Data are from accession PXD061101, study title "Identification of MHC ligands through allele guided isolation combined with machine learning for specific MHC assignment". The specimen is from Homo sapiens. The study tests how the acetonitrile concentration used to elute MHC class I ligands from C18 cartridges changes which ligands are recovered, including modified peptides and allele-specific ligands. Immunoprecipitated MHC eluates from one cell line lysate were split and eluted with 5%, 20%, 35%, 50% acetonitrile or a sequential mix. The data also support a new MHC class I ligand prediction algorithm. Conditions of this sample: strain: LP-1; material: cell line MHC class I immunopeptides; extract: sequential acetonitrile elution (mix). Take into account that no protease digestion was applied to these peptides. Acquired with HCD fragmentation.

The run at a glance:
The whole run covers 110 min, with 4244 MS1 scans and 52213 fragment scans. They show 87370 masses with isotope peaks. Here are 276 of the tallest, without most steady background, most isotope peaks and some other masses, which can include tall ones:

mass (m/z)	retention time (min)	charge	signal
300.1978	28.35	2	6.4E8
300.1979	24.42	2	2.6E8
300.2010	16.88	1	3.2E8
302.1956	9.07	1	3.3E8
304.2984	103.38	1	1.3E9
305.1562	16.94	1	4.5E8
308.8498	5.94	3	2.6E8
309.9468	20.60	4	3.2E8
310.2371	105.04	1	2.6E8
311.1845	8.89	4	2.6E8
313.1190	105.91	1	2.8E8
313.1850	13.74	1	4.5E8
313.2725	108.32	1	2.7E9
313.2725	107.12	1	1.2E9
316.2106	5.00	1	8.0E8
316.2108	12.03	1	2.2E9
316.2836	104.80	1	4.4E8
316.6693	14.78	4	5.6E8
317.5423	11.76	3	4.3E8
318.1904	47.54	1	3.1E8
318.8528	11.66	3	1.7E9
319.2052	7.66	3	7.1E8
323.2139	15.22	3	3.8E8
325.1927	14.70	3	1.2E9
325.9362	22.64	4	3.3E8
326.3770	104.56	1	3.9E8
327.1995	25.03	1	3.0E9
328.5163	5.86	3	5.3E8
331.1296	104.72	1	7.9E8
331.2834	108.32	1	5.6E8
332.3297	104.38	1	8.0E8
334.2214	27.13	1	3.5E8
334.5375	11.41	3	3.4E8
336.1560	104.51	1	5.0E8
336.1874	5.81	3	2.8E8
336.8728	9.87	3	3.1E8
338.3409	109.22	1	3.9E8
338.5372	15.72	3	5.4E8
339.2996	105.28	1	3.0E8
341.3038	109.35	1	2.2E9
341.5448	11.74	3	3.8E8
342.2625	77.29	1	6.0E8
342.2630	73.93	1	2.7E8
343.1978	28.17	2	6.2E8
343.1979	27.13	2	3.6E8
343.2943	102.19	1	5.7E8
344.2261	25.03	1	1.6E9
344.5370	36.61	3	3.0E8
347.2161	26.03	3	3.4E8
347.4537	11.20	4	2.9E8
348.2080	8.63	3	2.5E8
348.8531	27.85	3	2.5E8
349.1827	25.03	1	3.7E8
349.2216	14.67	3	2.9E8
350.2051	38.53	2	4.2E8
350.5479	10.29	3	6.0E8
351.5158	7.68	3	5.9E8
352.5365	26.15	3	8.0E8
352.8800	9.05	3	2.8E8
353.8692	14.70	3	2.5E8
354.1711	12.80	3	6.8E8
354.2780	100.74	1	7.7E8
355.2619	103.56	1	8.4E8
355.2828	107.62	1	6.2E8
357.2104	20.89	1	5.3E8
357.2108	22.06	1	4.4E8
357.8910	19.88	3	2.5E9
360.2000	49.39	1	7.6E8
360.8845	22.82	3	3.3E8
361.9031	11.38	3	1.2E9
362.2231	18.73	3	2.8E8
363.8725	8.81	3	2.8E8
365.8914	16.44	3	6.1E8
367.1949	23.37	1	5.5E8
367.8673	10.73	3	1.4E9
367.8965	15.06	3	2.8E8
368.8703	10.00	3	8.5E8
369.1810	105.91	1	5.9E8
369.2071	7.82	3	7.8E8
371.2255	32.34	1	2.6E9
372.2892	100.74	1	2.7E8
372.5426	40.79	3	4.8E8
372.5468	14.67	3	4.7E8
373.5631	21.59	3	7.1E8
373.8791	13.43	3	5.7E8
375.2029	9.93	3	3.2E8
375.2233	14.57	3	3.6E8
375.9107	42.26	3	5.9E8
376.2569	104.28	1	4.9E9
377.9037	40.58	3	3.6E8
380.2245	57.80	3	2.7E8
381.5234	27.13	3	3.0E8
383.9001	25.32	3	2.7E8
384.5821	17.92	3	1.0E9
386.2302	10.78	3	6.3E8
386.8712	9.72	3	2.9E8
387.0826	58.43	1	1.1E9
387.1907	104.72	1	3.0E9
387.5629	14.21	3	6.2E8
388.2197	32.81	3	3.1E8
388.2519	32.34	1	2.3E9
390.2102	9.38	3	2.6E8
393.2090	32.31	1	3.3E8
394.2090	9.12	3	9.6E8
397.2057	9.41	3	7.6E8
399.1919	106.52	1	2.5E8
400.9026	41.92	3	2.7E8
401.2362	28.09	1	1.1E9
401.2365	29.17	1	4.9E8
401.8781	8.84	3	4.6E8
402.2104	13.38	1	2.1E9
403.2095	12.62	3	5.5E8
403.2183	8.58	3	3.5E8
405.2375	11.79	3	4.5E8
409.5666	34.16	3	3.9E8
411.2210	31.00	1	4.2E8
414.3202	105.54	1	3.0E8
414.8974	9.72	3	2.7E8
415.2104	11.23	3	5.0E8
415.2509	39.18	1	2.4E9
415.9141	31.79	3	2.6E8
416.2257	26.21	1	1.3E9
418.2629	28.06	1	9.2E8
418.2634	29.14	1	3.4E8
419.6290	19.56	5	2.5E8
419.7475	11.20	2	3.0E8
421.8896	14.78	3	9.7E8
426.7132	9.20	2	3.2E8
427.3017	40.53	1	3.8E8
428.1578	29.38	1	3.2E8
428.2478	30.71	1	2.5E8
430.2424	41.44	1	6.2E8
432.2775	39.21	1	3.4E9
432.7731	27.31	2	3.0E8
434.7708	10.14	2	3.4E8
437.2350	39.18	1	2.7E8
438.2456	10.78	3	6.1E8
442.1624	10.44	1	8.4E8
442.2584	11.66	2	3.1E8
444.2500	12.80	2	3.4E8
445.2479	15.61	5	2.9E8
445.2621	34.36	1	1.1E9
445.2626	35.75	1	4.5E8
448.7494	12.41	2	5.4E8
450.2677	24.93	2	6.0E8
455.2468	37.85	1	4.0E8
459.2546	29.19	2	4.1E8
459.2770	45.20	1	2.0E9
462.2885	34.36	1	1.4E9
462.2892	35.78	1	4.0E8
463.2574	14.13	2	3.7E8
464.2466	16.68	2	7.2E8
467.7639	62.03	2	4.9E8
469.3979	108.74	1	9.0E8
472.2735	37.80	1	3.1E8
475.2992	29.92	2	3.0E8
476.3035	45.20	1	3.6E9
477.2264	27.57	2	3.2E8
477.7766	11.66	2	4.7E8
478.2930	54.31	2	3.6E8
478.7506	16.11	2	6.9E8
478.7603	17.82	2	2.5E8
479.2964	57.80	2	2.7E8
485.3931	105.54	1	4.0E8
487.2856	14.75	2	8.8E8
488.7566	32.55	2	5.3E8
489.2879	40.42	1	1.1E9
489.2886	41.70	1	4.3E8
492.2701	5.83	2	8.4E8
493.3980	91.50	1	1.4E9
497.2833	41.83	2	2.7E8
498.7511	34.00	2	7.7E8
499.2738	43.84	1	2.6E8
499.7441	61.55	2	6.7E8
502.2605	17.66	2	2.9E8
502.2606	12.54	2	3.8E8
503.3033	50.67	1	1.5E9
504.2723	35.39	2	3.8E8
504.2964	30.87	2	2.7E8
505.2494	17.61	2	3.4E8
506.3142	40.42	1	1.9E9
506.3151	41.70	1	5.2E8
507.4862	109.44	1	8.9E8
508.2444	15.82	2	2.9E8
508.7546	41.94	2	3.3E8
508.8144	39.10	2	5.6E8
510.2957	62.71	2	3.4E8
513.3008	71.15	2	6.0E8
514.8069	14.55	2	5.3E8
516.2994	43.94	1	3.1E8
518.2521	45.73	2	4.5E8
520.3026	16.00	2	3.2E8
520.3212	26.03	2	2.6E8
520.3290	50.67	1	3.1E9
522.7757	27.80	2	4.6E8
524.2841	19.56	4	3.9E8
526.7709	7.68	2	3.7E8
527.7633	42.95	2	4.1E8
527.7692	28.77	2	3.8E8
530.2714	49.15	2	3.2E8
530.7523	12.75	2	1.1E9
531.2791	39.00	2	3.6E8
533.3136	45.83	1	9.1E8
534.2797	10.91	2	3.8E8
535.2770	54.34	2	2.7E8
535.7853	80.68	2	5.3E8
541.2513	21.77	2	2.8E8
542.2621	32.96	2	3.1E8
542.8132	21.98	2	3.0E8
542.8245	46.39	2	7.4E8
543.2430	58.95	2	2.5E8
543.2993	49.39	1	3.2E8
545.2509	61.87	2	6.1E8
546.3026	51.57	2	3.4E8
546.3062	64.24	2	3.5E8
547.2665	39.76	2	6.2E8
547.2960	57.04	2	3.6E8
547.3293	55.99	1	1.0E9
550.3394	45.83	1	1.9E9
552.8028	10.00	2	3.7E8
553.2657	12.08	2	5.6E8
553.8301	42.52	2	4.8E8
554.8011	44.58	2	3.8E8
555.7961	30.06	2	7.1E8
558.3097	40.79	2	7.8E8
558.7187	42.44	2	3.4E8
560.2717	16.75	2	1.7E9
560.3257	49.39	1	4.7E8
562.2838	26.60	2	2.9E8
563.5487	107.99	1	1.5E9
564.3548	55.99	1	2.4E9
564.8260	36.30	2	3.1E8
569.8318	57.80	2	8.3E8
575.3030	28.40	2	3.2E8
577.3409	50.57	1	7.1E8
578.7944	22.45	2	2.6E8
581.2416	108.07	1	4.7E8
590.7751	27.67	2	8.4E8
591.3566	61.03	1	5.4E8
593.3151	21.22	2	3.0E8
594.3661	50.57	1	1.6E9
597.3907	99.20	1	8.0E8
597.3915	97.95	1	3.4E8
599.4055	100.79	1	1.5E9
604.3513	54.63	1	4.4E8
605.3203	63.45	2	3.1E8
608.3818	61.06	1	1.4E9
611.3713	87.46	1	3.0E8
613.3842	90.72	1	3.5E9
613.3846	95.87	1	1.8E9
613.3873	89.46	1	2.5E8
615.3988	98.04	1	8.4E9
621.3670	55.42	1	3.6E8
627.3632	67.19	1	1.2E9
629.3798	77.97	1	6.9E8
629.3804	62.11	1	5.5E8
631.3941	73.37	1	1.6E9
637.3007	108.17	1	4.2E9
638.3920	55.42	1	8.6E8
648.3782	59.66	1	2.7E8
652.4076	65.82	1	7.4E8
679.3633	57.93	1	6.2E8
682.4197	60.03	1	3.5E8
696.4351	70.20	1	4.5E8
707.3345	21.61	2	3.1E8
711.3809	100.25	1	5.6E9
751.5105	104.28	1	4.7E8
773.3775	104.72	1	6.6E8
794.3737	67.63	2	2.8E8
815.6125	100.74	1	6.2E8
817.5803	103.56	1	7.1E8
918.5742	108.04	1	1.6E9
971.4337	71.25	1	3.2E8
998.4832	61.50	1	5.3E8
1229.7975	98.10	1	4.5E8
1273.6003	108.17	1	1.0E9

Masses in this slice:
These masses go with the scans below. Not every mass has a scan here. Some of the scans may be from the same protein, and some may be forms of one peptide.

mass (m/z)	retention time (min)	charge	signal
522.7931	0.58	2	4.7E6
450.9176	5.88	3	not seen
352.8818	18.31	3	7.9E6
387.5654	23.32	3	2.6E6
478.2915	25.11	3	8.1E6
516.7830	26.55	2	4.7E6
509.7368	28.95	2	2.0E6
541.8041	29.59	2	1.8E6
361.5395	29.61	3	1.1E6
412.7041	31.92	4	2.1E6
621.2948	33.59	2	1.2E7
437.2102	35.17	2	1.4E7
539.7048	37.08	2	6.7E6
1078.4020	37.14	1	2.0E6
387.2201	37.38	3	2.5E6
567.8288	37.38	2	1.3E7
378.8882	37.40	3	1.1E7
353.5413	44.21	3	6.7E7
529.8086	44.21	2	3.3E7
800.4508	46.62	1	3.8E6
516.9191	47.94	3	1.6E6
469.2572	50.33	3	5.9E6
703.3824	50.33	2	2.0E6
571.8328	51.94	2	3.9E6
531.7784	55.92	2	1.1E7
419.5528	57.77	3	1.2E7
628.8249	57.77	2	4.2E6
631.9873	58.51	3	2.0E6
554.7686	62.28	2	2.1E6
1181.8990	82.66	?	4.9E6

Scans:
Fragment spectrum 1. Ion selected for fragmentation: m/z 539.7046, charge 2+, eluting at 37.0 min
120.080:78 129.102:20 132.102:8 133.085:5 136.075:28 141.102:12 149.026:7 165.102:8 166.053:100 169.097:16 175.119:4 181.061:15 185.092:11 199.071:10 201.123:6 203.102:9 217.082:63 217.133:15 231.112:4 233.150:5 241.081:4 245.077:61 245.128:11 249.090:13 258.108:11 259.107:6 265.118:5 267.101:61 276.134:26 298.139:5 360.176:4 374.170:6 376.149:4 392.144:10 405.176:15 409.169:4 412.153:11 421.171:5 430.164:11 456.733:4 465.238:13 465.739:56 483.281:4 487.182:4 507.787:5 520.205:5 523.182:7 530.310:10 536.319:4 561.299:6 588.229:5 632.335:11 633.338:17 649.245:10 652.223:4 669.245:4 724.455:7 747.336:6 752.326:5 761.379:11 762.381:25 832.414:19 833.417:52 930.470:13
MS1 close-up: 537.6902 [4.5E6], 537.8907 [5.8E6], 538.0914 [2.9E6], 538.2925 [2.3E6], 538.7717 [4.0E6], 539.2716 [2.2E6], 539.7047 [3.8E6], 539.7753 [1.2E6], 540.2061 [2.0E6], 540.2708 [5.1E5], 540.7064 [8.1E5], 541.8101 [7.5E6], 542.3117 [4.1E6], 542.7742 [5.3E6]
First choice: DEFQEYTM[Oxidation], probability 0.99
Assignments:
166.053,y(1)
120.080,immonium F
217.082,a(2)
245.077,b(2)
267.101,y(2)
136.075,immonium Y
276.134,int. FQ
405.176,int. EFQ
249.090,y(2)-H2O
258.108,int. QE
430.164,y(3)
412.153,y(3)-H2O
392.144,b(3)
649.245,b(5)
203.102,y(2)-CH4SO
520.205,b(4)
265.118,int. YT
421.171,int. QEY
Likely interfering peptide: FPAEAGRDTL/2 at m/z 538.77, with y(1) 132.102, y(2) 233.150, b(2) 245.128, y(5) 561.299, y(6) 632.335, y(7) 761.379, y(8) 832.414

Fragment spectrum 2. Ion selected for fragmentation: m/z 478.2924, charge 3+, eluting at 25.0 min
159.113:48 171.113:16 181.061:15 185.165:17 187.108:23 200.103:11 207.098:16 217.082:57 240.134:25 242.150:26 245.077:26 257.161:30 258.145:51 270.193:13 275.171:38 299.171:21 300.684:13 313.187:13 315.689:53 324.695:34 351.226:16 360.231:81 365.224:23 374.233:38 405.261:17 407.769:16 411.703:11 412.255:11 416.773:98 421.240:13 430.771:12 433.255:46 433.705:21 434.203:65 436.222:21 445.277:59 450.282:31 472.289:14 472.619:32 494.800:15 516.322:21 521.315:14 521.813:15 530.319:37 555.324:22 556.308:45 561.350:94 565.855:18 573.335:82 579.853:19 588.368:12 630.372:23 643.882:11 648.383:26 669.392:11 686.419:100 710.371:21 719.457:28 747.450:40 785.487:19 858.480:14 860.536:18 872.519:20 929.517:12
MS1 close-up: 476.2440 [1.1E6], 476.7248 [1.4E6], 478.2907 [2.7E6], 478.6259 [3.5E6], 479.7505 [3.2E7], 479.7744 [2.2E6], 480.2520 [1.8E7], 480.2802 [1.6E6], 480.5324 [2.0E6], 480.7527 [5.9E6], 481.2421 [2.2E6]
First choice: RIYKSVLQAVQK, probability 0.50 / RIYKSVIQAVQK, probability 0.50
Assignments for the leading candidate:
686.419,y(6)
561.350,b(4)
573.335,y(5)
445.277,y(4)
315.689,b(5)-H2O^2
258.145,y(2)-NH3
159.113,int. SV-CO
433.255,b(3)
556.308,y(5)-NH3
747.450,b(6)
275.171,y(2)
530.319,b(9)^2
324.695,b(5)^2
472.619,precursor-NH3^3
257.161,y(2)-H2O
719.457,a(6)
242.150,int. LQ
648.383,b(5)
630.372,b(5)-H2O
187.108,int. SV
365.224,b(6)-H2O^2
299.171,int. QAV
872.519,y(8)
785.487,y(7)
579.853,b(10)^2
860.536,b(7)
405.261,a(3)
171.113,int. AV
494.800,b(8)^2
521.813,b(9)-H2O^2 isotope
472.289,precursor-H2O^3
521.315,b(9)-H2O^2
313.187,int. LQA
270.193,b(2)
430.771,b(7)^2
200.103,int. QA
643.882,b(11)^2
412.255,int. VLQA
669.392,y(6)-NH3

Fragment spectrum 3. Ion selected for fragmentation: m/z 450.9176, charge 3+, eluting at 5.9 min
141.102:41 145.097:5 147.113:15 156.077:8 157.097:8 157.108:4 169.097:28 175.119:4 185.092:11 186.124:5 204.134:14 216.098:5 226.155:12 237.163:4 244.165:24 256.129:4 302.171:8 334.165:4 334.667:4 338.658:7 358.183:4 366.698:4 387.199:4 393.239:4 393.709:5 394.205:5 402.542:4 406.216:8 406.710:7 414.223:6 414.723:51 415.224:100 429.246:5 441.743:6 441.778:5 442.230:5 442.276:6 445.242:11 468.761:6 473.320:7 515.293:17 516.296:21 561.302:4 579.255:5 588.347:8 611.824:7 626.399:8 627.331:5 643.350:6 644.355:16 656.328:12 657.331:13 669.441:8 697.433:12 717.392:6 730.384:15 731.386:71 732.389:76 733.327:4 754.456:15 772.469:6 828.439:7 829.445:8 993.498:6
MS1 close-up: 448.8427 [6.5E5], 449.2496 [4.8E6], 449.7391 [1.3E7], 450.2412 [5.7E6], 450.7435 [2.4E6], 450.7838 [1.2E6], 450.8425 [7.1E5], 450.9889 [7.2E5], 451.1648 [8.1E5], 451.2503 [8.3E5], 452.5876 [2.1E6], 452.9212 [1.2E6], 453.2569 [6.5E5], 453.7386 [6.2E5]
First choice: KTKEFEDAVRK, probability 0.90
Assignments:
147.113,y(1)
445.242,precursor-NH3^3
588.347,y(5)
611.824,y(10)^2
473.320,y(4)
993.498,y(8)
717.392,y(6)
561.302,y(9)^2
237.163,y(4)^2

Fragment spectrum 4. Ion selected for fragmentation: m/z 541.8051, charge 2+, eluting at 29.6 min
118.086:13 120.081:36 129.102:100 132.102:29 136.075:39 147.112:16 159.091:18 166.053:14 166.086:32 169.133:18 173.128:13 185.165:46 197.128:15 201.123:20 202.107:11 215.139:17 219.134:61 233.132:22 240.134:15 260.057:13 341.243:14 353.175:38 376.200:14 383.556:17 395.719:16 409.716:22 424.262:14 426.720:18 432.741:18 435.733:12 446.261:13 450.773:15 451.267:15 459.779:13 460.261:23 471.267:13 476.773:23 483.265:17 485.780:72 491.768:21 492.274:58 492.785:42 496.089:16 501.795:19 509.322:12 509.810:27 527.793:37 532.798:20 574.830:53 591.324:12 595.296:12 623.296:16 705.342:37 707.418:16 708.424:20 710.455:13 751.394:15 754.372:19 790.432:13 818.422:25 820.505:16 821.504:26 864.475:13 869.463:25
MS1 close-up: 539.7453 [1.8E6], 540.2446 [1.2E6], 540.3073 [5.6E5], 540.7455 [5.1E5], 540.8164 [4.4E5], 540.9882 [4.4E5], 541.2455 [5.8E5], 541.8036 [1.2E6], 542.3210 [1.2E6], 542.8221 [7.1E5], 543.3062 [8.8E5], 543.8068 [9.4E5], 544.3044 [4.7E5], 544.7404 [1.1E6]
First choice: M[Oxidation]PQHIKITV, probability 0.99
Assignments:
219.134,y(2)
201.123,y(2)-H2O
532.798,precursor-H2O^2
432.741,b(7)^2
483.265,b(8)^2
623.296,b(5)
820.505,y(7)-H2O
751.394,b(6)
376.200,b(6)^2
864.475,b(7)
118.086,y(1)
710.455,y(6)

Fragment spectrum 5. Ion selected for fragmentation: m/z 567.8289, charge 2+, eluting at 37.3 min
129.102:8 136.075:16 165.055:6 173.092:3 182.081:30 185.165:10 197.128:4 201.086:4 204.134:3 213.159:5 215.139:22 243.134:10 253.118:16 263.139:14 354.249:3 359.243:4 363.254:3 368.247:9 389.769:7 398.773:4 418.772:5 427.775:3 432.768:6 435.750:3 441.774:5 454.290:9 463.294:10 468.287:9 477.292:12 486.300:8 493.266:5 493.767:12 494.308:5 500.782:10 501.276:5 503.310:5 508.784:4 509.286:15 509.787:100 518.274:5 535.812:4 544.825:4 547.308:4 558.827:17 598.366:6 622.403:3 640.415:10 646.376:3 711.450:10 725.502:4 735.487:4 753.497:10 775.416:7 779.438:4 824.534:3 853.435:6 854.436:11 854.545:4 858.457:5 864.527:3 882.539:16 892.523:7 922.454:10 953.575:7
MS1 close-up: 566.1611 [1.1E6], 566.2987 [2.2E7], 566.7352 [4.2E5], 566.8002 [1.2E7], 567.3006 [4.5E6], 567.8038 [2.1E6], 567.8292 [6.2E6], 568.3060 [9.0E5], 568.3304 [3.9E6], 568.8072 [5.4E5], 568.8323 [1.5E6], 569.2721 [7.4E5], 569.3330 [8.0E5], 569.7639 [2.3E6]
First choice: ELIRKIEAY, probability 0.99
Assignments:
182.081,y(1)
215.139,a(2)
558.827,precursor-H2O^2
253.118,y(2)
136.075,immonium Y
882.539,b(7)
477.292,b(8)^2
243.134,b(2)
753.497,b(6)
640.415,b(5)
368.247,b(6)-H2O^2
468.287,b(8)-H2O^2
953.575,b(8)
892.523,y(7)
432.768,b(7)-H2O^2
441.774,b(7)^2
503.310,y(8)^2
494.308,b(4)-H2O
725.502,a(6)
779.438,y(6)
735.487,b(6)-H2O
854.545,a(7)
622.403,b(5)-H2O
864.527,b(7)-H2O

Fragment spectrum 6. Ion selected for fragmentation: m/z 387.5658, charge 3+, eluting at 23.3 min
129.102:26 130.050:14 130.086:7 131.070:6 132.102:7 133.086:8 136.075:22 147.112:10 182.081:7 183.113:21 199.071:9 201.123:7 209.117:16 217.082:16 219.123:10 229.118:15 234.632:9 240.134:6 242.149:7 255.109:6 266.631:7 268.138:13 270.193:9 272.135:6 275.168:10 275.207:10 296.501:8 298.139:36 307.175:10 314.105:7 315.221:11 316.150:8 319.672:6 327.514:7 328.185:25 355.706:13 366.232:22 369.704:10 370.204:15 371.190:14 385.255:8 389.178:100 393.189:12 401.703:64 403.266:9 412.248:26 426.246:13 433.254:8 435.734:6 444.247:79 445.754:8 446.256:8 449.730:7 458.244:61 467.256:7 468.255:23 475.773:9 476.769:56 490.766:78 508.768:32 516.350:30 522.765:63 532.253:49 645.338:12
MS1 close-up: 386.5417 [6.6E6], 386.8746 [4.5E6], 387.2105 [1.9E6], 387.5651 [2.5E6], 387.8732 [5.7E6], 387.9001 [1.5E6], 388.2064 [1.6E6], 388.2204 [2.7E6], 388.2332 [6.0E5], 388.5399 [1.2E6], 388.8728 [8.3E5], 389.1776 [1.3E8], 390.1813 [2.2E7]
First choice: RLM[Oxidation]DLLQKK, probability 0.90
Assignments:
532.253,b(4)
516.350,y(4)
129.102,y(1)-H2O
468.255,b(4)-CH4SO
366.232,precursor-CH4SO^3
209.117,b(3)^2
645.338,b(5)
315.221,y(5)^2
275.207,y(2)
147.112,y(1)
403.266,y(3)
270.193,b(2)
446.256,y(7)^2
385.255,y(3)-H2O
266.631,b(4)^2
130.086,y(1)-NH3

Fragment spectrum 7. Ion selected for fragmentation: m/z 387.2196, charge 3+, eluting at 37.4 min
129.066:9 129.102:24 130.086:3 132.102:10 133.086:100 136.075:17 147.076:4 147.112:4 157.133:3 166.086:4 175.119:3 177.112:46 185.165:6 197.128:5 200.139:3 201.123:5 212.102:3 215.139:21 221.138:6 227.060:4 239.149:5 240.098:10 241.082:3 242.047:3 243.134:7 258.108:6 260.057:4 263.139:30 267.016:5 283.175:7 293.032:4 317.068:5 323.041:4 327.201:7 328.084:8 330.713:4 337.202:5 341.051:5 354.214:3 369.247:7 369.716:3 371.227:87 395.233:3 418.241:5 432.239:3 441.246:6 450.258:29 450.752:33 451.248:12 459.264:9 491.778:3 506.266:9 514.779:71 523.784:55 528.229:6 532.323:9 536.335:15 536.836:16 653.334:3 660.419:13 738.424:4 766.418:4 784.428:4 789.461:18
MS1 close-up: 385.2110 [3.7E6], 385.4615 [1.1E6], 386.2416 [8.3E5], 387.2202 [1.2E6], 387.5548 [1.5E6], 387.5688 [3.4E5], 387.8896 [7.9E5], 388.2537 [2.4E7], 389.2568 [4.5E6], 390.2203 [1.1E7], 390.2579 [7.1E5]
First choice: LEQEKRLPF, probability 0.99
Assignments:
514.779,y(8)-H2O^2
523.784,y(8)^2
450.752,y(7)-NH3^2
263.139,y(2)
450.258,y(7)-H2O^2
215.139,a(2)
789.461,y(6)
660.419,y(5)
532.323,y(4)
459.264,y(7)^2
243.134,b(2)
784.428,b(6)
766.418,b(6)-H2O
330.713,y(5)^2
166.086,y(1)
395.233,y(6)^2

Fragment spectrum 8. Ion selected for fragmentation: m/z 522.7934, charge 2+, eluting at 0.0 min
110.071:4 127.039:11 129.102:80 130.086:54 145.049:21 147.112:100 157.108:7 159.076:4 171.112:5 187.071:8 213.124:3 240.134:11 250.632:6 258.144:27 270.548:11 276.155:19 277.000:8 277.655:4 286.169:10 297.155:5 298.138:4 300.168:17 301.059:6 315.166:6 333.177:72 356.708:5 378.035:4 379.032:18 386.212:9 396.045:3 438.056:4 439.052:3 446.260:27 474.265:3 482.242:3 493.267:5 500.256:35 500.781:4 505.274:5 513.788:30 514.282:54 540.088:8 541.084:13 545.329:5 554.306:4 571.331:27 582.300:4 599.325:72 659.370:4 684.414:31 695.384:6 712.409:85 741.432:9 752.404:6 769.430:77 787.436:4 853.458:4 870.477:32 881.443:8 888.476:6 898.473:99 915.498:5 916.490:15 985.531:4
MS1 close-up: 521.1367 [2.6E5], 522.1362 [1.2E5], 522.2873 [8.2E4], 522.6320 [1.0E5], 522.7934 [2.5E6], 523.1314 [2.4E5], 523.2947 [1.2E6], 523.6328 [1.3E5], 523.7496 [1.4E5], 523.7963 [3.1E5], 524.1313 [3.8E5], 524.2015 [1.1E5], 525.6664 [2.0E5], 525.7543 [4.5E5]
First choice: RTQNVLGEK, probability 0.99
Assignments:
147.112,y(1)
898.473,b(8)
712.409,b(6)
129.102,y(1)-H2O
769.430,b(7)
599.325,b(5)
333.177,y(3)
130.086,y(1)-NH3
514.282,precursor-NH3^2
500.256,b(4)
870.477,a(8)
684.414,a(6)
513.788,precursor-H2O^2
571.331,a(5)
446.260,y(4)
258.144,y(2)-H2O
276.155,y(2)
300.168,b(5)^2
741.432,a(7)
386.212,b(3)
187.071,int. GE
881.443,b(8)-NH3
250.632,b(4)^2
315.166,y(3)-H2O
888.476,y(8)
695.384,b(6)-NH3
752.404,b(7)-NH3
356.708,b(6)^2
171.112,int. LG
545.329,y(5)
582.300,b(5)-NH3
659.370,y(6)
159.076,int. GE-CO
787.436,y(7)
482.242,b(4)-H2O

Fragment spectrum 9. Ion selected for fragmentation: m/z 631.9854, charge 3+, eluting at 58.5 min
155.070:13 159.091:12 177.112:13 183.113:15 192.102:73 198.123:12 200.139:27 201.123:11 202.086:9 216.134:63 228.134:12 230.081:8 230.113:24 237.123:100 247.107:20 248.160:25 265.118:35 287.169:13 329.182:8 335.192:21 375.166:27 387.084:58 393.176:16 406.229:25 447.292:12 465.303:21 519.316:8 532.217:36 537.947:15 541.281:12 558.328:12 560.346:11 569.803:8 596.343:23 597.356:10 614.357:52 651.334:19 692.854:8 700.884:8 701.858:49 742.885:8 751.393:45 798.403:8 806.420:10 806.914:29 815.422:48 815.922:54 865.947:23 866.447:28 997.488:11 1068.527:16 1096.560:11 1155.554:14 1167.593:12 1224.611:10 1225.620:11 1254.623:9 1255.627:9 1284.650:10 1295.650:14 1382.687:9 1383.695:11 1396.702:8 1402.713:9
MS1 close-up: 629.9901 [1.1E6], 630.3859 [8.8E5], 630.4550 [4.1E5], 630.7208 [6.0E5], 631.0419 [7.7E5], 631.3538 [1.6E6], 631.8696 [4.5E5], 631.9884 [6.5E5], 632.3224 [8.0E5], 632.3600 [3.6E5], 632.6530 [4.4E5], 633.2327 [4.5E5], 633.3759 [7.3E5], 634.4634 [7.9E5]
First choice: YTQVTYYRNWIASKT, probability 0.99
Assignments:
237.123,a(2)
216.134,int. SK
815.922,y(13)^2 isotope
701.858,y(11)^2
815.422,y(13)^2
751.393,y(12)^2
265.118,b(2)
806.914,y(13)-NH3^2
866.447,y(14)^2 isotope
200.139,int. QV-CO
375.166,b(3)-H2O
248.160,y(2)
406.229,y(4)
230.113,int. TQ
865.947,y(14)^2
335.192,y(3)
247.107,b(2)-H2O
651.334,y(10)^2
393.176,b(3)
183.113,int. VT-H2O
287.169,int. ASK
198.123,int. SK-H2O
159.091,immonium W
228.134,int. QV
201.123,int. VT
806.420,y(13)-H2O^2
1402.713,y(11)
692.854,y(11)-H2O^2
519.316,y(5)
329.182,int. TQV
569.803,y(9)^2
742.885,y(12)-NH3^2

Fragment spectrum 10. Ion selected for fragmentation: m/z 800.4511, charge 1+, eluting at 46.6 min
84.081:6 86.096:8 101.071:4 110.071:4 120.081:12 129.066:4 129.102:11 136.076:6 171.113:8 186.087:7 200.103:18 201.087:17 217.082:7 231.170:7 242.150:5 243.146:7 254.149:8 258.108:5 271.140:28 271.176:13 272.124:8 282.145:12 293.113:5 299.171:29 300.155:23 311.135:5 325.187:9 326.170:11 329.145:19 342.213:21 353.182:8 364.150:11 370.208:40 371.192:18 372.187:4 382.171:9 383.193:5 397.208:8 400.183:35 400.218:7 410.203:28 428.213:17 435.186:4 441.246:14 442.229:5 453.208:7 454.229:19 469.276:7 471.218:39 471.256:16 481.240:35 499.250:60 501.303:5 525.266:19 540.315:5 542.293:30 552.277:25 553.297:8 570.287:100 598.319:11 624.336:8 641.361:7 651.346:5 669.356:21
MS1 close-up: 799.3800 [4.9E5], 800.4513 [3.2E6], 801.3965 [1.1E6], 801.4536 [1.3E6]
First choice: EAVAGAAVL, probability 0.99
Assignments:
570.287,b(7)
499.250,b(6)
481.240,b(6)-H2O
542.293,a(7)
299.171,int. AVAG
271.140,int. AGAA
410.203,b(5)-H2O
552.277,b(7)-H2O
300.155,b(3)
669.356,b(8)
371.192,b(4)
200.103,int. AGA
201.087,b(2)
428.213,b(5)
471.256,a(6)
86.096,immonium L/I
353.182,b(4)-H2O
400.218,a(5)
231.170,y(2)
641.361,a(8)
242.150,int. AVA
651.346,b(8)-H2O
501.303,y(6)

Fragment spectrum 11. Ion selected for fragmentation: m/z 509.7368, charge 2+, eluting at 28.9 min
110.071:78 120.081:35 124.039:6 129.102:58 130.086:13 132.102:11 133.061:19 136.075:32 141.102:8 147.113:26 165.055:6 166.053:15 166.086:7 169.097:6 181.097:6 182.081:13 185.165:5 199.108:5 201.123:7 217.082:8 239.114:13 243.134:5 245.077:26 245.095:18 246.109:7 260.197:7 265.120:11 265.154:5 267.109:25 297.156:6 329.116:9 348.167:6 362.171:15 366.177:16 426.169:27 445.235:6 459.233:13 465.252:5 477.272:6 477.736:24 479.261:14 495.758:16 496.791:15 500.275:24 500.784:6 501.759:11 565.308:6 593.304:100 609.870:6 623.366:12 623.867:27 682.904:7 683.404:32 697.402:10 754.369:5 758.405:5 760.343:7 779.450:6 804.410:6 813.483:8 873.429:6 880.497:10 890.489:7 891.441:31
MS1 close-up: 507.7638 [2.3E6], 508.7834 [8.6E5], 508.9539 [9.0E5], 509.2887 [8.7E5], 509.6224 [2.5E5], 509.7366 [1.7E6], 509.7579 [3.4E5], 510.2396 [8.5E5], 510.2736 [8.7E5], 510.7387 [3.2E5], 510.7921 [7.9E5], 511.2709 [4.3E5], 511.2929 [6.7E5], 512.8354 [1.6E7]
First choice: HEVLNPM[Oxidation]Y, probability 0.99
Assignments:
593.304,b(5)
110.071,immonium H
136.075,immonium Y
426.169,y(3)
267.109,b(2)
477.736,precursor-CH4SO^2
366.177,b(3)
362.171,y(3)-CH4SO
479.261,b(4)
239.114,a(2)
182.081,y(1)
265.120,y(2)-CH4SO
329.116,y(2)
297.156,b(5)^2
565.308,a(5)
348.167,b(3)-H2O

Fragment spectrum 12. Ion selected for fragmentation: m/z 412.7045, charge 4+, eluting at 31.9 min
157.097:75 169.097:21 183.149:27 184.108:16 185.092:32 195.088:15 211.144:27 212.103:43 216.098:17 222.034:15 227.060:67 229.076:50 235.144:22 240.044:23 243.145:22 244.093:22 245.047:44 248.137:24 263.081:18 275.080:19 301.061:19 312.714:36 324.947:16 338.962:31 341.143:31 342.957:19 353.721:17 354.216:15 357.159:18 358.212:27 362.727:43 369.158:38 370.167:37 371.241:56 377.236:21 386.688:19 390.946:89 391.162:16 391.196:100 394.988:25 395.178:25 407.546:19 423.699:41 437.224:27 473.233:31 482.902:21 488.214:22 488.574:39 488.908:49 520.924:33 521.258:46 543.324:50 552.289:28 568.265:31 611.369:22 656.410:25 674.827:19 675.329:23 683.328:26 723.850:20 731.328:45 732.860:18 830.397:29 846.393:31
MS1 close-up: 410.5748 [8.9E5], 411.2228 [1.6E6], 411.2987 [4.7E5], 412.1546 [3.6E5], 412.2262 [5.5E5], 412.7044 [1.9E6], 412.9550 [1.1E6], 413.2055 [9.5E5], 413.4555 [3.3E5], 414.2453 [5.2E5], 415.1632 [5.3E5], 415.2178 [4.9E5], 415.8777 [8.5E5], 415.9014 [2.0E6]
First choice: SPNEFKVYMGHGGKP, probability 0.99
Assignments:
391.196,y(14)^4 isotope
390.946,y(14)^4
157.097,a(2)
488.908,y(13)^3 isotope
521.258,y(14)^3 isotope
423.699,y(8)^2
488.574,y(13)^3
520.924,y(14)^3
185.092,b(2)
473.233,y(9)^2
846.393,y(8)
568.265,b(10)-H2O^2
341.143,int. PNE
552.289,y(6)
358.212,y(4)
683.328,y(7)
248.137,y(5)^2
488.214,int. PNEF
243.145,int. GGK
723.850,y(13)-NH3^2
407.546,y(11)^3
391.162,int. NEF

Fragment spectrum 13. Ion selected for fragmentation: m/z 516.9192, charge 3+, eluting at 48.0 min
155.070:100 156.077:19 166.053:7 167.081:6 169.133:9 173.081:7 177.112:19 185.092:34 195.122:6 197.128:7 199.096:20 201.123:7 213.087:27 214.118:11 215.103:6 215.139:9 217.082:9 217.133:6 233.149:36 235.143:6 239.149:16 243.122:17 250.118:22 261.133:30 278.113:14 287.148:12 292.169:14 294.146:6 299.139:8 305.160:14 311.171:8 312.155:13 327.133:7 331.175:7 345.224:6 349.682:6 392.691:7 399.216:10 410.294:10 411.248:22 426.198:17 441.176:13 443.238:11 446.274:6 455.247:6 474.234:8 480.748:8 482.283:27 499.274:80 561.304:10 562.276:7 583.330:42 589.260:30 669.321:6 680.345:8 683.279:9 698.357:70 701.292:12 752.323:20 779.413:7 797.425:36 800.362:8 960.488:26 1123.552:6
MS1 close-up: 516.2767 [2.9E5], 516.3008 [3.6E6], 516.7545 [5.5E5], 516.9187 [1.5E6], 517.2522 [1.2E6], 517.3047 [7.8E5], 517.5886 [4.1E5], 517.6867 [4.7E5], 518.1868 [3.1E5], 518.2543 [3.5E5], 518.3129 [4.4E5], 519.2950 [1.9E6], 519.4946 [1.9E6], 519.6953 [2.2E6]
First choice: DPVNYYVDTAVRH, probability 0.99
Assignments:
698.357,y(6)
583.330,y(5)
797.425,y(7)
185.092,a(2)
589.260,b(5)
213.087,b(2)
482.283,y(4)
960.488,y(8)
250.118,int. NY-CO
411.248,y(3)
752.323,b(6)
156.077,y(1)
426.198,b(4)
278.113,int. NY
292.169,y(5)^2
312.155,b(3)
441.176,int. NYY
214.118,int. VN
399.216,y(7)^2
217.082,int. DT
169.133,int. PV-CO
680.345,y(6)-H2O
311.171,int. PVN
474.234,int. PVNY
299.139,int. YY-CO
480.748,y(8)^2
197.128,int. PV
562.276,y(9)^2
779.413,y(7)-H2O
327.133,int. YY
1123.552,y(9)
215.103,int. VD
294.146,b(3)-H2O
349.682,y(6)^2

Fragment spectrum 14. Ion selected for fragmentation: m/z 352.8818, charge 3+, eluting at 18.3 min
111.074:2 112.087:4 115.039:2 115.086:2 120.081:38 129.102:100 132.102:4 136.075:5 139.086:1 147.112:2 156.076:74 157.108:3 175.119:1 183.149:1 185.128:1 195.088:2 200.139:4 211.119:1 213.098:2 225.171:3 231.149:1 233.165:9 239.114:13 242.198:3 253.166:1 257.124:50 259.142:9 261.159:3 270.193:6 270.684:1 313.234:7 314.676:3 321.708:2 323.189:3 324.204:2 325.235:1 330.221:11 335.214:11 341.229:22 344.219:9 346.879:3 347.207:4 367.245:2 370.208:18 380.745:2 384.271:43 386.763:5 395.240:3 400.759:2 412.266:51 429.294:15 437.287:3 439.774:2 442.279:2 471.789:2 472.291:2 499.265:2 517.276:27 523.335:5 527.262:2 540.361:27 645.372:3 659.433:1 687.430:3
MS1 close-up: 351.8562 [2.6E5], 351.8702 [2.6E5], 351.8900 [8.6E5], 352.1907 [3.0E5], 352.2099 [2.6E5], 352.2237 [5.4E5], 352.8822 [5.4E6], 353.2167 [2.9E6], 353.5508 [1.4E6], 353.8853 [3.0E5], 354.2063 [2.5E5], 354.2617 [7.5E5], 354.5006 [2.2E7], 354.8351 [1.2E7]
First choice: RIAAKFITH, probability 0.99
Assignments:
156.076,y(1)
412.266,b(4)
257.124,y(2)
384.271,a(4)
120.081,immonium F
517.276,y(4)
540.361,b(5)
341.229,b(3)
370.208,y(3)
239.114,y(2)-H2O
335.214,b(6)-H2O^2
344.219,b(6)^2
259.142,y(4)^2
233.165,int. FI-CO
313.234,a(3)
270.193,b(2)
523.335,b(5)-NH3
200.139,int. AK
112.087,immonium R-NH3
347.207,precursor-NH3^3
261.159,int. FI
346.879,precursor-H2O^3
395.240,b(4)-NH3
323.189,y(5)^2
242.198,a(2)
687.430,b(6)
314.676,y(5)-NH3^2
645.372,y(5)
442.279,b(8)-H2O^2
400.759,b(7)^2
324.204,b(3)-NH3
499.265,y(4)-H2O
185.128,int. IA
253.166,b(2)-NH3
270.684,b(5)^2
659.433,a(6)

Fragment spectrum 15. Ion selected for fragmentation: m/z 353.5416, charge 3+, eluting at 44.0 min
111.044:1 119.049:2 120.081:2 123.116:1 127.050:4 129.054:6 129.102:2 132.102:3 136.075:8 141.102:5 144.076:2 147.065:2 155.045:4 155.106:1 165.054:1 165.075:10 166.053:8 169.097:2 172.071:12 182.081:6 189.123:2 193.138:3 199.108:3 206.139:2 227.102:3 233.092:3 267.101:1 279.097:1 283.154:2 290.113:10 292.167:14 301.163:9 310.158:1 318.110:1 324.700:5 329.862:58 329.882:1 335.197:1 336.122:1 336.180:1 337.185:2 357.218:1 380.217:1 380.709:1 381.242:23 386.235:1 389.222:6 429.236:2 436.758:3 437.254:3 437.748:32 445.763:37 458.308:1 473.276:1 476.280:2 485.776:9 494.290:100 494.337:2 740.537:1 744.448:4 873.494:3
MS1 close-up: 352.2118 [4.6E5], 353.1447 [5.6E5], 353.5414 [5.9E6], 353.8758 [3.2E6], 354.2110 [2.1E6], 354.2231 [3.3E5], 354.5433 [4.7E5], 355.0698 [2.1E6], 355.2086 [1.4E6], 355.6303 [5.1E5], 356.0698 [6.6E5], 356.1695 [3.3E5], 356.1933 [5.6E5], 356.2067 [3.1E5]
First choice: APEFRRLGL, probability 0.99
Assignments:
494.290,y(8)^2
329.862,y(8)^3
445.763,y(7)^2
381.242,y(6)^2
485.776,y(8)-NH3^2
141.102,a(2)
744.448,y(6)-NH3
227.102,int. PE
436.758,y(7)-H2O^2
437.254,y(7)-NH3^2
132.102,y(1)
199.108,int. PE-CO
873.494,y(7)-NH3
120.081,immonium F
189.123,y(2)
169.097,b(2)
458.308,y(4)

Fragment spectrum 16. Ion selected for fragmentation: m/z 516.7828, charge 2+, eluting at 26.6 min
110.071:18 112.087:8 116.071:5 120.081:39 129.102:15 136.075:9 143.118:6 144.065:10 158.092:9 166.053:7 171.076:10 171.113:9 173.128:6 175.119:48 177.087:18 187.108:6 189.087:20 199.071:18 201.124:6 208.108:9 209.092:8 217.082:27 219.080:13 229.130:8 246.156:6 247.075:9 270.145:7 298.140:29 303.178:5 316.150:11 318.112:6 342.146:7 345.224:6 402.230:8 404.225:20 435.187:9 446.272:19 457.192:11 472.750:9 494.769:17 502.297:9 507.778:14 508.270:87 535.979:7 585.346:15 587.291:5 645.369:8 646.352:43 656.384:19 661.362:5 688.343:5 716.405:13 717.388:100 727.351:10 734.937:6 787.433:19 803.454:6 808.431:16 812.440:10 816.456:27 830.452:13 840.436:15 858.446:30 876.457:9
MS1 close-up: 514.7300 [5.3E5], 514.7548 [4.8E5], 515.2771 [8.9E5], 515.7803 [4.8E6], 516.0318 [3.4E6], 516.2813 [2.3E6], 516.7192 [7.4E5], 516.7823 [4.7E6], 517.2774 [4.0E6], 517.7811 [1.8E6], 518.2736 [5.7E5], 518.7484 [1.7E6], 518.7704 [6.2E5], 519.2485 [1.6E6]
First choice: [Gln->pyro-Glu]-QTFARTVAR, probability 0.99
Assignments:
508.270,precursor-NH3^2
175.119,y(1)
120.081,immonium F
858.446,b(8)
446.272,y(4)
656.384,y(6)-NH3
840.436,b(8)-H2O
585.346,y(5)-NH3
507.778,precursor-H2O^2
830.452,a(8)
158.092,y(1)-NH3
112.087,immonium R-NH3
229.130,y(2)-NH3
402.230,y(7)-NH3^2
342.146,b(3)-H2O
345.224,y(3)
246.156,y(2)
803.454,y(7)-NH3
688.343,b(6)
587.291,b(5)

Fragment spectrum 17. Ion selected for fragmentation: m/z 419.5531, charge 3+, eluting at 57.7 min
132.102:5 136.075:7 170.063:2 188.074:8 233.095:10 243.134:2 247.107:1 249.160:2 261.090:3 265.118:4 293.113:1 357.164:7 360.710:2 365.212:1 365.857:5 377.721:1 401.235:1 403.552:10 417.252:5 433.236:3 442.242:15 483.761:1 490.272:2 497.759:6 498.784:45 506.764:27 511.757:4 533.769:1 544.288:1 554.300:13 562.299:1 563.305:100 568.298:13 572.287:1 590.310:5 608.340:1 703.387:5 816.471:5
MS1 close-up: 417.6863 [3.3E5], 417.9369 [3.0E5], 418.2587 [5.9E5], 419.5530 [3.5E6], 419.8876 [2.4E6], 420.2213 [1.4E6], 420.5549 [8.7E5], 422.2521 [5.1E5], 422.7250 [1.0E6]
First choice: MEYLRFREL, probability 0.99
Assignments:
563.305,y(8)^2
498.784,y(7)^2
554.300,y(8)-H2O^2
233.095,a(2)
136.075,immonium Y
703.387,y(5)-NH3
132.102,y(1)
816.471,y(6)-NH3
265.118,int. EY-CO
261.090,b(2)
243.134,y(2)-H2O
360.710,y(5)^2
490.272,y(7)-NH3^2
293.113,int. EY
562.299,int. EYLR

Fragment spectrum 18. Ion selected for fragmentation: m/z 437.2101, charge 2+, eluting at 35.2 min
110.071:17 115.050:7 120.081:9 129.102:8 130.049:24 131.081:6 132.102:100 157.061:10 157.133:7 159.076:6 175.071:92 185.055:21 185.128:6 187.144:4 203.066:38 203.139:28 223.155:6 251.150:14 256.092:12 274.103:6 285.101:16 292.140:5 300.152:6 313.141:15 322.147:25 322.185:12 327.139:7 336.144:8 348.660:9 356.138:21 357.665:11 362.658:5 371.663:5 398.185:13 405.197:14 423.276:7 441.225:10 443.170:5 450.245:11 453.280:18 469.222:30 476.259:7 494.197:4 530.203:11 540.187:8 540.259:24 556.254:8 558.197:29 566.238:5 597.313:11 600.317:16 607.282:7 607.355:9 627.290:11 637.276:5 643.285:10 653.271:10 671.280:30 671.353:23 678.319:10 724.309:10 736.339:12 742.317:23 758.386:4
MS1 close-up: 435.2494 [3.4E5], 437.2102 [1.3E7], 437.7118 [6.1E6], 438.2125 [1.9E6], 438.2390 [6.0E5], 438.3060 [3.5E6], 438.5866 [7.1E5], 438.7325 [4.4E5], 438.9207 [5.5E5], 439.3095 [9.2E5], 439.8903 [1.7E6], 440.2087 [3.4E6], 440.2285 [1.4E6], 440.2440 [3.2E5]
First choice: DSAM[Oxidation]HLAL, probability 0.99
Assignments:
132.102,y(1)
175.071,a(2)
203.066,b(2)
469.222,int. AM[Oxidation]HL
671.280,b(6)
558.197,b(5)
203.139,y(2)
671.353,y(6)
742.317,b(7)
185.055,b(2)-H2O
356.138,int. AM[Oxidation]H
453.280,y(4)
110.071,immonium H
285.101,int. M[Oxidation]H
600.317,y(5)
251.150,int. HL
398.185,int. M[Oxidation]HL
256.092,b(3)-H2O
322.185,int. HLA
530.203,a(5)
678.319,b(7)-CH4SO
643.285,a(6)
724.309,b(7)-H2O
653.271,b(6)-H2O
607.355,y(6)-CH4SO
336.144,b(6)^2
540.187,b(5)-H2O
607.282,b(6)-CH4SO
327.139,b(6)-H2O^2
223.155,int. HL-CO
274.103,b(3)
131.081,int. SA-CO
185.128,y(2)-H2O
159.076,int. SA
443.170,int. SAM[Oxidation]H
362.658,b(7)-H2O^2
371.663,b(7)^2
758.386,y(7)
494.197,b(5)-CH4SO

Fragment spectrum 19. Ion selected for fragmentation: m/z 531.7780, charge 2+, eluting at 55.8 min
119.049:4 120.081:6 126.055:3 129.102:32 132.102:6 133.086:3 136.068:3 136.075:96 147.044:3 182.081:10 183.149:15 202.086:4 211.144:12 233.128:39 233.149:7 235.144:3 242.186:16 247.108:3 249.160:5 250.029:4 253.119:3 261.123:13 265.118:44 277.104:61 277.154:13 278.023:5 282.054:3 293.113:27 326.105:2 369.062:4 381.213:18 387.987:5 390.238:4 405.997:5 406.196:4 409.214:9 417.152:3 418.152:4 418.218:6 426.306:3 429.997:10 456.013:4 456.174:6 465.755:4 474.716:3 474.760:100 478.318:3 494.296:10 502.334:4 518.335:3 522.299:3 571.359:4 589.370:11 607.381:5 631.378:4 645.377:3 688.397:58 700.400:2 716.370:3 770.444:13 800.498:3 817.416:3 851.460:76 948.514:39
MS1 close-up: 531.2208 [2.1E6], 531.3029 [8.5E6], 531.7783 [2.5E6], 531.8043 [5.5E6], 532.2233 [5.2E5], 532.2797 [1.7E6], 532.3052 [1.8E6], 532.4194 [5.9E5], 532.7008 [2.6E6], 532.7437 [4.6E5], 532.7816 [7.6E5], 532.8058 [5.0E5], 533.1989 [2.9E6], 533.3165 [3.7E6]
First choice: YEYLLKAY, probability 0.99
Assignments:
136.075,immonium Y
265.118,a(2)
293.113,b(2)
381.213,y(3)
770.444,y(6)
494.296,y(4)
182.081,y(1)
456.174,b(3)
607.381,y(5)
406.196,int. EYL
390.238,int. YLL
426.306,int. LLKA
253.119,y(2)
518.335,int. YLLK
Likely interfering peptide: IPYGERITL/2 at m/z 531.30, with y(1) 132.102, b(2) 211.144, y(2) 233.149, y(4) 502.334, y(5) 631.378, y(6) 688.397, b(6) 716.370, y(7) 851.460, y(8) 948.514

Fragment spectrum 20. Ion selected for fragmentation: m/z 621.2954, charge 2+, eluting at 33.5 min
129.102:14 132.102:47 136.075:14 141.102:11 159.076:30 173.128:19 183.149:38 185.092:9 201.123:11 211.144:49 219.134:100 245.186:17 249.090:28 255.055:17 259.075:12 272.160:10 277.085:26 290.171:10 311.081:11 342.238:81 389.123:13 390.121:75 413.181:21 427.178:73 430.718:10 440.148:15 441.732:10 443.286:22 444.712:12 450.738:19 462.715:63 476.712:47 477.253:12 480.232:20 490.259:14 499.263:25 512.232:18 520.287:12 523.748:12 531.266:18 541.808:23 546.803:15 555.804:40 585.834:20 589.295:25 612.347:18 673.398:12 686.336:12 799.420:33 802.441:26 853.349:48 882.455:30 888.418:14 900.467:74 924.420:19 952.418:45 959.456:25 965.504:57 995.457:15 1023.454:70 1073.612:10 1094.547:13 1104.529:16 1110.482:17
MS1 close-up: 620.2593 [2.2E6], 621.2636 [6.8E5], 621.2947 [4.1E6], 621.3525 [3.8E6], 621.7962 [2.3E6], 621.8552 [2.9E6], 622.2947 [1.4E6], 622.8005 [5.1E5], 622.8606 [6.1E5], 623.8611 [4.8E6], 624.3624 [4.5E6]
First choice: M[Oxidation]EYERQVASL, probability 0.99
Assignments:
219.134,y(2)
427.178,b(6)^2
1023.454,b(8)
965.504,y(8)
853.349,b(6)
476.712,b(7)^2
132.102,y(1)
952.418,b(7)
159.076,int. AS
249.090,a(2)
277.085,b(2)
802.441,y(7)
959.456,b(8)-CH4SO
589.295,precursor-CH4SO^2
924.420,a(7)
512.232,b(8)^2
1110.482,b(9)
440.148,b(3)
995.457,a(8)
136.075,immonium Y
888.418,b(7)-CH4SO
1094.547,y(9)
259.075,b(2)-H2O
673.398,y(6)
201.123,y(2)-H2O
272.160,y(3)-H2O
290.171,y(3)

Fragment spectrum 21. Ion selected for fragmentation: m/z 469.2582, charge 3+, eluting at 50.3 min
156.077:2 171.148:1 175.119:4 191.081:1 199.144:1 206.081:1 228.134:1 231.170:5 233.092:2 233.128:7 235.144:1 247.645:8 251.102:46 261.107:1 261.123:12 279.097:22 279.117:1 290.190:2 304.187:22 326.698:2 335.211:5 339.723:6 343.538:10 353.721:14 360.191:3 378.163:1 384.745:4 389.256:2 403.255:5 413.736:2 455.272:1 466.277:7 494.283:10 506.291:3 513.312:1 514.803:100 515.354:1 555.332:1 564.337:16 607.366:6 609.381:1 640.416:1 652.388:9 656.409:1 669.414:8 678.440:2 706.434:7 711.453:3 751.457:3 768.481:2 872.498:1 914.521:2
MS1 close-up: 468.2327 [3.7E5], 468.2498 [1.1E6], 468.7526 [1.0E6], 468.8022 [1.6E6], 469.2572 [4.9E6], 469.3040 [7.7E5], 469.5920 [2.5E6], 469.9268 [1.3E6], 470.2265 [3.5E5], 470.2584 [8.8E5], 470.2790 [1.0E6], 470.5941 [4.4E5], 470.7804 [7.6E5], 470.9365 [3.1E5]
First choice: DYVPYVPLRQR, probability 0.99
Assignments:
514.803,y(8)^2
251.102,a(2)
279.097,b(2)
564.337,y(9)^2
261.123,int. PY
343.538,y(8)^3
652.388,y(5)-NH3
669.414,y(5)
233.128,int. PY-CO
466.277,y(7)^2
335.211,y(5)^2
384.745,y(6)^2
175.119,y(1)
506.291,y(8)-NH3^2
360.191,int. YVP
751.457,y(6)-NH3
914.521,y(7)-NH3
326.698,y(5)-NH3^2
768.481,y(6)
555.332,y(4)-NH3
378.163,b(3)

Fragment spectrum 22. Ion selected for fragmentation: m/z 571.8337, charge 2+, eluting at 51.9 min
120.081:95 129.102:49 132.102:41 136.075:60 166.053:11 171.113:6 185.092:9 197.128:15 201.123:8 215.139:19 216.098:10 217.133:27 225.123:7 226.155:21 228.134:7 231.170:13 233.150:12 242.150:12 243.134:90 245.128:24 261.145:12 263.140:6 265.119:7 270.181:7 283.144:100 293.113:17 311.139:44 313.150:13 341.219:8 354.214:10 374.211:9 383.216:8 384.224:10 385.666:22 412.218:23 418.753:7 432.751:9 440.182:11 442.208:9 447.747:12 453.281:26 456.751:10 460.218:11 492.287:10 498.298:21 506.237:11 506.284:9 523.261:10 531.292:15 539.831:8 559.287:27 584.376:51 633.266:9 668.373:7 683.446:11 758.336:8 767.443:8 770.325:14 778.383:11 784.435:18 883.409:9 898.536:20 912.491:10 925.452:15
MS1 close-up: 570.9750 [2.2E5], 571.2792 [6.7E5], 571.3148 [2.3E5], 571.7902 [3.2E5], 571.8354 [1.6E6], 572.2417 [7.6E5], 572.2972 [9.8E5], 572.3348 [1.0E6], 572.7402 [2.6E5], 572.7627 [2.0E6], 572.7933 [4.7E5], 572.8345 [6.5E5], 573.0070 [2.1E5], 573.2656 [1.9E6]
First choice: FPSQVPKQVL, probability 0.99
Assignments:
120.081,immonium F
584.376,y(5)
132.102,y(1)
559.287,b(5)
217.133,a(2)
453.281,int. QVPK
245.128,b(2)
412.218,int. PSQV
498.298,y(9)^2
898.536,y(8)
784.435,b(7)
531.292,a(5)
313.150,int. PSQ
231.170,y(2)
447.747,b(8)-H2O^2
683.446,y(6)
460.218,b(4)
354.214,int. PKQ
456.751,b(8)^2
912.491,b(8)
506.284,b(9)^2
442.208,b(4)-H2O
341.219,y(3)-H2O

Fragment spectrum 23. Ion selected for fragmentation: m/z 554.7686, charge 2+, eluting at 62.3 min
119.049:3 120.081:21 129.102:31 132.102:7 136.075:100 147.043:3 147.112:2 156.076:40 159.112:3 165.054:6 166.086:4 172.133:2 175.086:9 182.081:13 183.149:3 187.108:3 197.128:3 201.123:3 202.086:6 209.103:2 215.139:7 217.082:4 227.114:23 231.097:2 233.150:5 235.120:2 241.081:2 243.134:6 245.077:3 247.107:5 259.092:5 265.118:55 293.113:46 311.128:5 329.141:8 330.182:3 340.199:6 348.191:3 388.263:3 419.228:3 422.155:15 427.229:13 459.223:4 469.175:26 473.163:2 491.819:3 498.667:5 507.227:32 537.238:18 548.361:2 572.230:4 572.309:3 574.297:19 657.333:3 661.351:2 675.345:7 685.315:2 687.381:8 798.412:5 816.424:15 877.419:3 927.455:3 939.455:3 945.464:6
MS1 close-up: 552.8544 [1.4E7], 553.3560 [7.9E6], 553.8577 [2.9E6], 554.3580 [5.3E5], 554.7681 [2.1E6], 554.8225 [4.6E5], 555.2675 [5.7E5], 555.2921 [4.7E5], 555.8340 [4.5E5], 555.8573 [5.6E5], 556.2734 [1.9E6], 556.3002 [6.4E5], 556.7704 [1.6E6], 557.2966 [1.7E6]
First choice: YEEIFSLAH, probability 0.99
Assignments:
136.075,immonium Y
265.118,a(2)
293.113,b(2)
156.076,y(1)
227.114,y(2)
120.081,immonium F
574.297,y(5)
816.424,y(7)
422.155,b(3)
427.229,y(4)
687.381,y(6)
215.139,int. EI-CO
340.199,y(3)
945.464,y(8)
243.134,int. EI
798.412,y(7)-H2O
259.092,int. EE
330.182,int. IFS-H2O
201.123,int. SL
419.228,int. FSLA
348.191,int. IFS
927.455,y(8)-H2O
231.097,int. EE-CO
241.081,int. EE-H2O
209.103,y(2)-H2O

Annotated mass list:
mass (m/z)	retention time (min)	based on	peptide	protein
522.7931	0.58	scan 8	RTQNVLGEK	RPS3
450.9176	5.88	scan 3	KTKEFEDAVRK	EDEM3
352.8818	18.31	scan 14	RIAAKFITH	CAPZA1
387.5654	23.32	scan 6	RLM[Oxidation]DLLQKK	DDX41
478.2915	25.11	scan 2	RIYKSVLQAVQK (I or L uncertain)	RTN3 (or a close relative)
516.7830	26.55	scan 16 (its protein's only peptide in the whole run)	[Gln->pyro-Glu]-QTFARTVAR	MAFG (or a close relative) (rests on one peptide)
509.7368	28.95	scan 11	HEVLNPM[Oxidation]Y	ITCH (or a close relative)
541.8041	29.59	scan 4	M[Oxidation]PQHIKITV	ITCH
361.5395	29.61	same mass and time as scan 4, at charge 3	M[Oxidation]PQHIKITV	ITCH
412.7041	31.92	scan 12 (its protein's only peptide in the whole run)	SPNEFKVYMGHGGKP	CNDP2 (rests on one peptide)
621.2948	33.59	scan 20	M[Oxidation]EYERQVASL	ABCF1
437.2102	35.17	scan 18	DSAM[Oxidation]HLAL	NFKB2
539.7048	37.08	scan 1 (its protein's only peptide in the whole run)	DEFQEYTM[Oxidation]	CHURC1 (rests on one peptide)
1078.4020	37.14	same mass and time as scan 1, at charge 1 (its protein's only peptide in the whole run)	DEFQEYTM[Oxidation]	CHURC1 (rests on one peptide)
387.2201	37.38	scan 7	LEQEKRLPF	DDX41
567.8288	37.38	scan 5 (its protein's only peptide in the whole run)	ELIRKIEAY	ITPK1 (rests on one peptide)
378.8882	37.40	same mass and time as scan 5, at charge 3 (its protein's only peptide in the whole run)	ELIRKIEAY	ITPK1 (rests on one peptide)
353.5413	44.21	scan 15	APEFRRLGL	NAA20
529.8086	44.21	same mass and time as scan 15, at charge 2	APEFRRLGL	NAA20
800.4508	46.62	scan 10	EAVAGAAVL	PUF60
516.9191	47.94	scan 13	DPVNYYVDTAVRH	RPS3
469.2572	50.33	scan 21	DYVPYVPLRQR	DDX41
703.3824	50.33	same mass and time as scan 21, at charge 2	DYVPYVPLRQR	DDX41
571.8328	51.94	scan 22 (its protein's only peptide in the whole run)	FPSQVPKQVL	PLEKHG4B (rests on one peptide)
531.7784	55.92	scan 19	YEYLLKAY	EDEM3
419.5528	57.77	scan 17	MEYLRFREL	POLR2B
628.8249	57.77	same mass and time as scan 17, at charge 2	MEYLRFREL	POLR2B
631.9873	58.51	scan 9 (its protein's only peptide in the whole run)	YTQVTYYRNWIASKT	TMPRSS11A (rests on one peptide)
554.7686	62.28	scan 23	YEEIFSLAH	IPO7
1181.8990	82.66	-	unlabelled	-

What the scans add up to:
- Scans 3 and 19: 2 peptides of ER degradation-enhancing alpha-mannosidase-like protein 3 (EDEM3, Q9BZQ6). These scans cover residues 119-129 and 296-303 of its 932 residues.
- Scans 4 and 11: 2 peptides of E3 ubiquitin-protein ligase Itchy homolog (ITCH, Q96J02). These scans cover residues 544-552 and 602-609 of its 903 residues. 1 of the peptides could also come from a close relative.
- Scans 6, 7 and 21: 3 peptides of Probable ATP-dependent RNA helicase DDX41 (DDX41, Q9UJV9). These scans cover residues 32-42, 244-252 and 323-331 of its 622 residues.
- Scans 8 and 13: 2 peptides of Small ribosomal subunit protein uS3 (RPS3, P23396). These scans cover residues 54-62 and 162-174 of its 243 residues.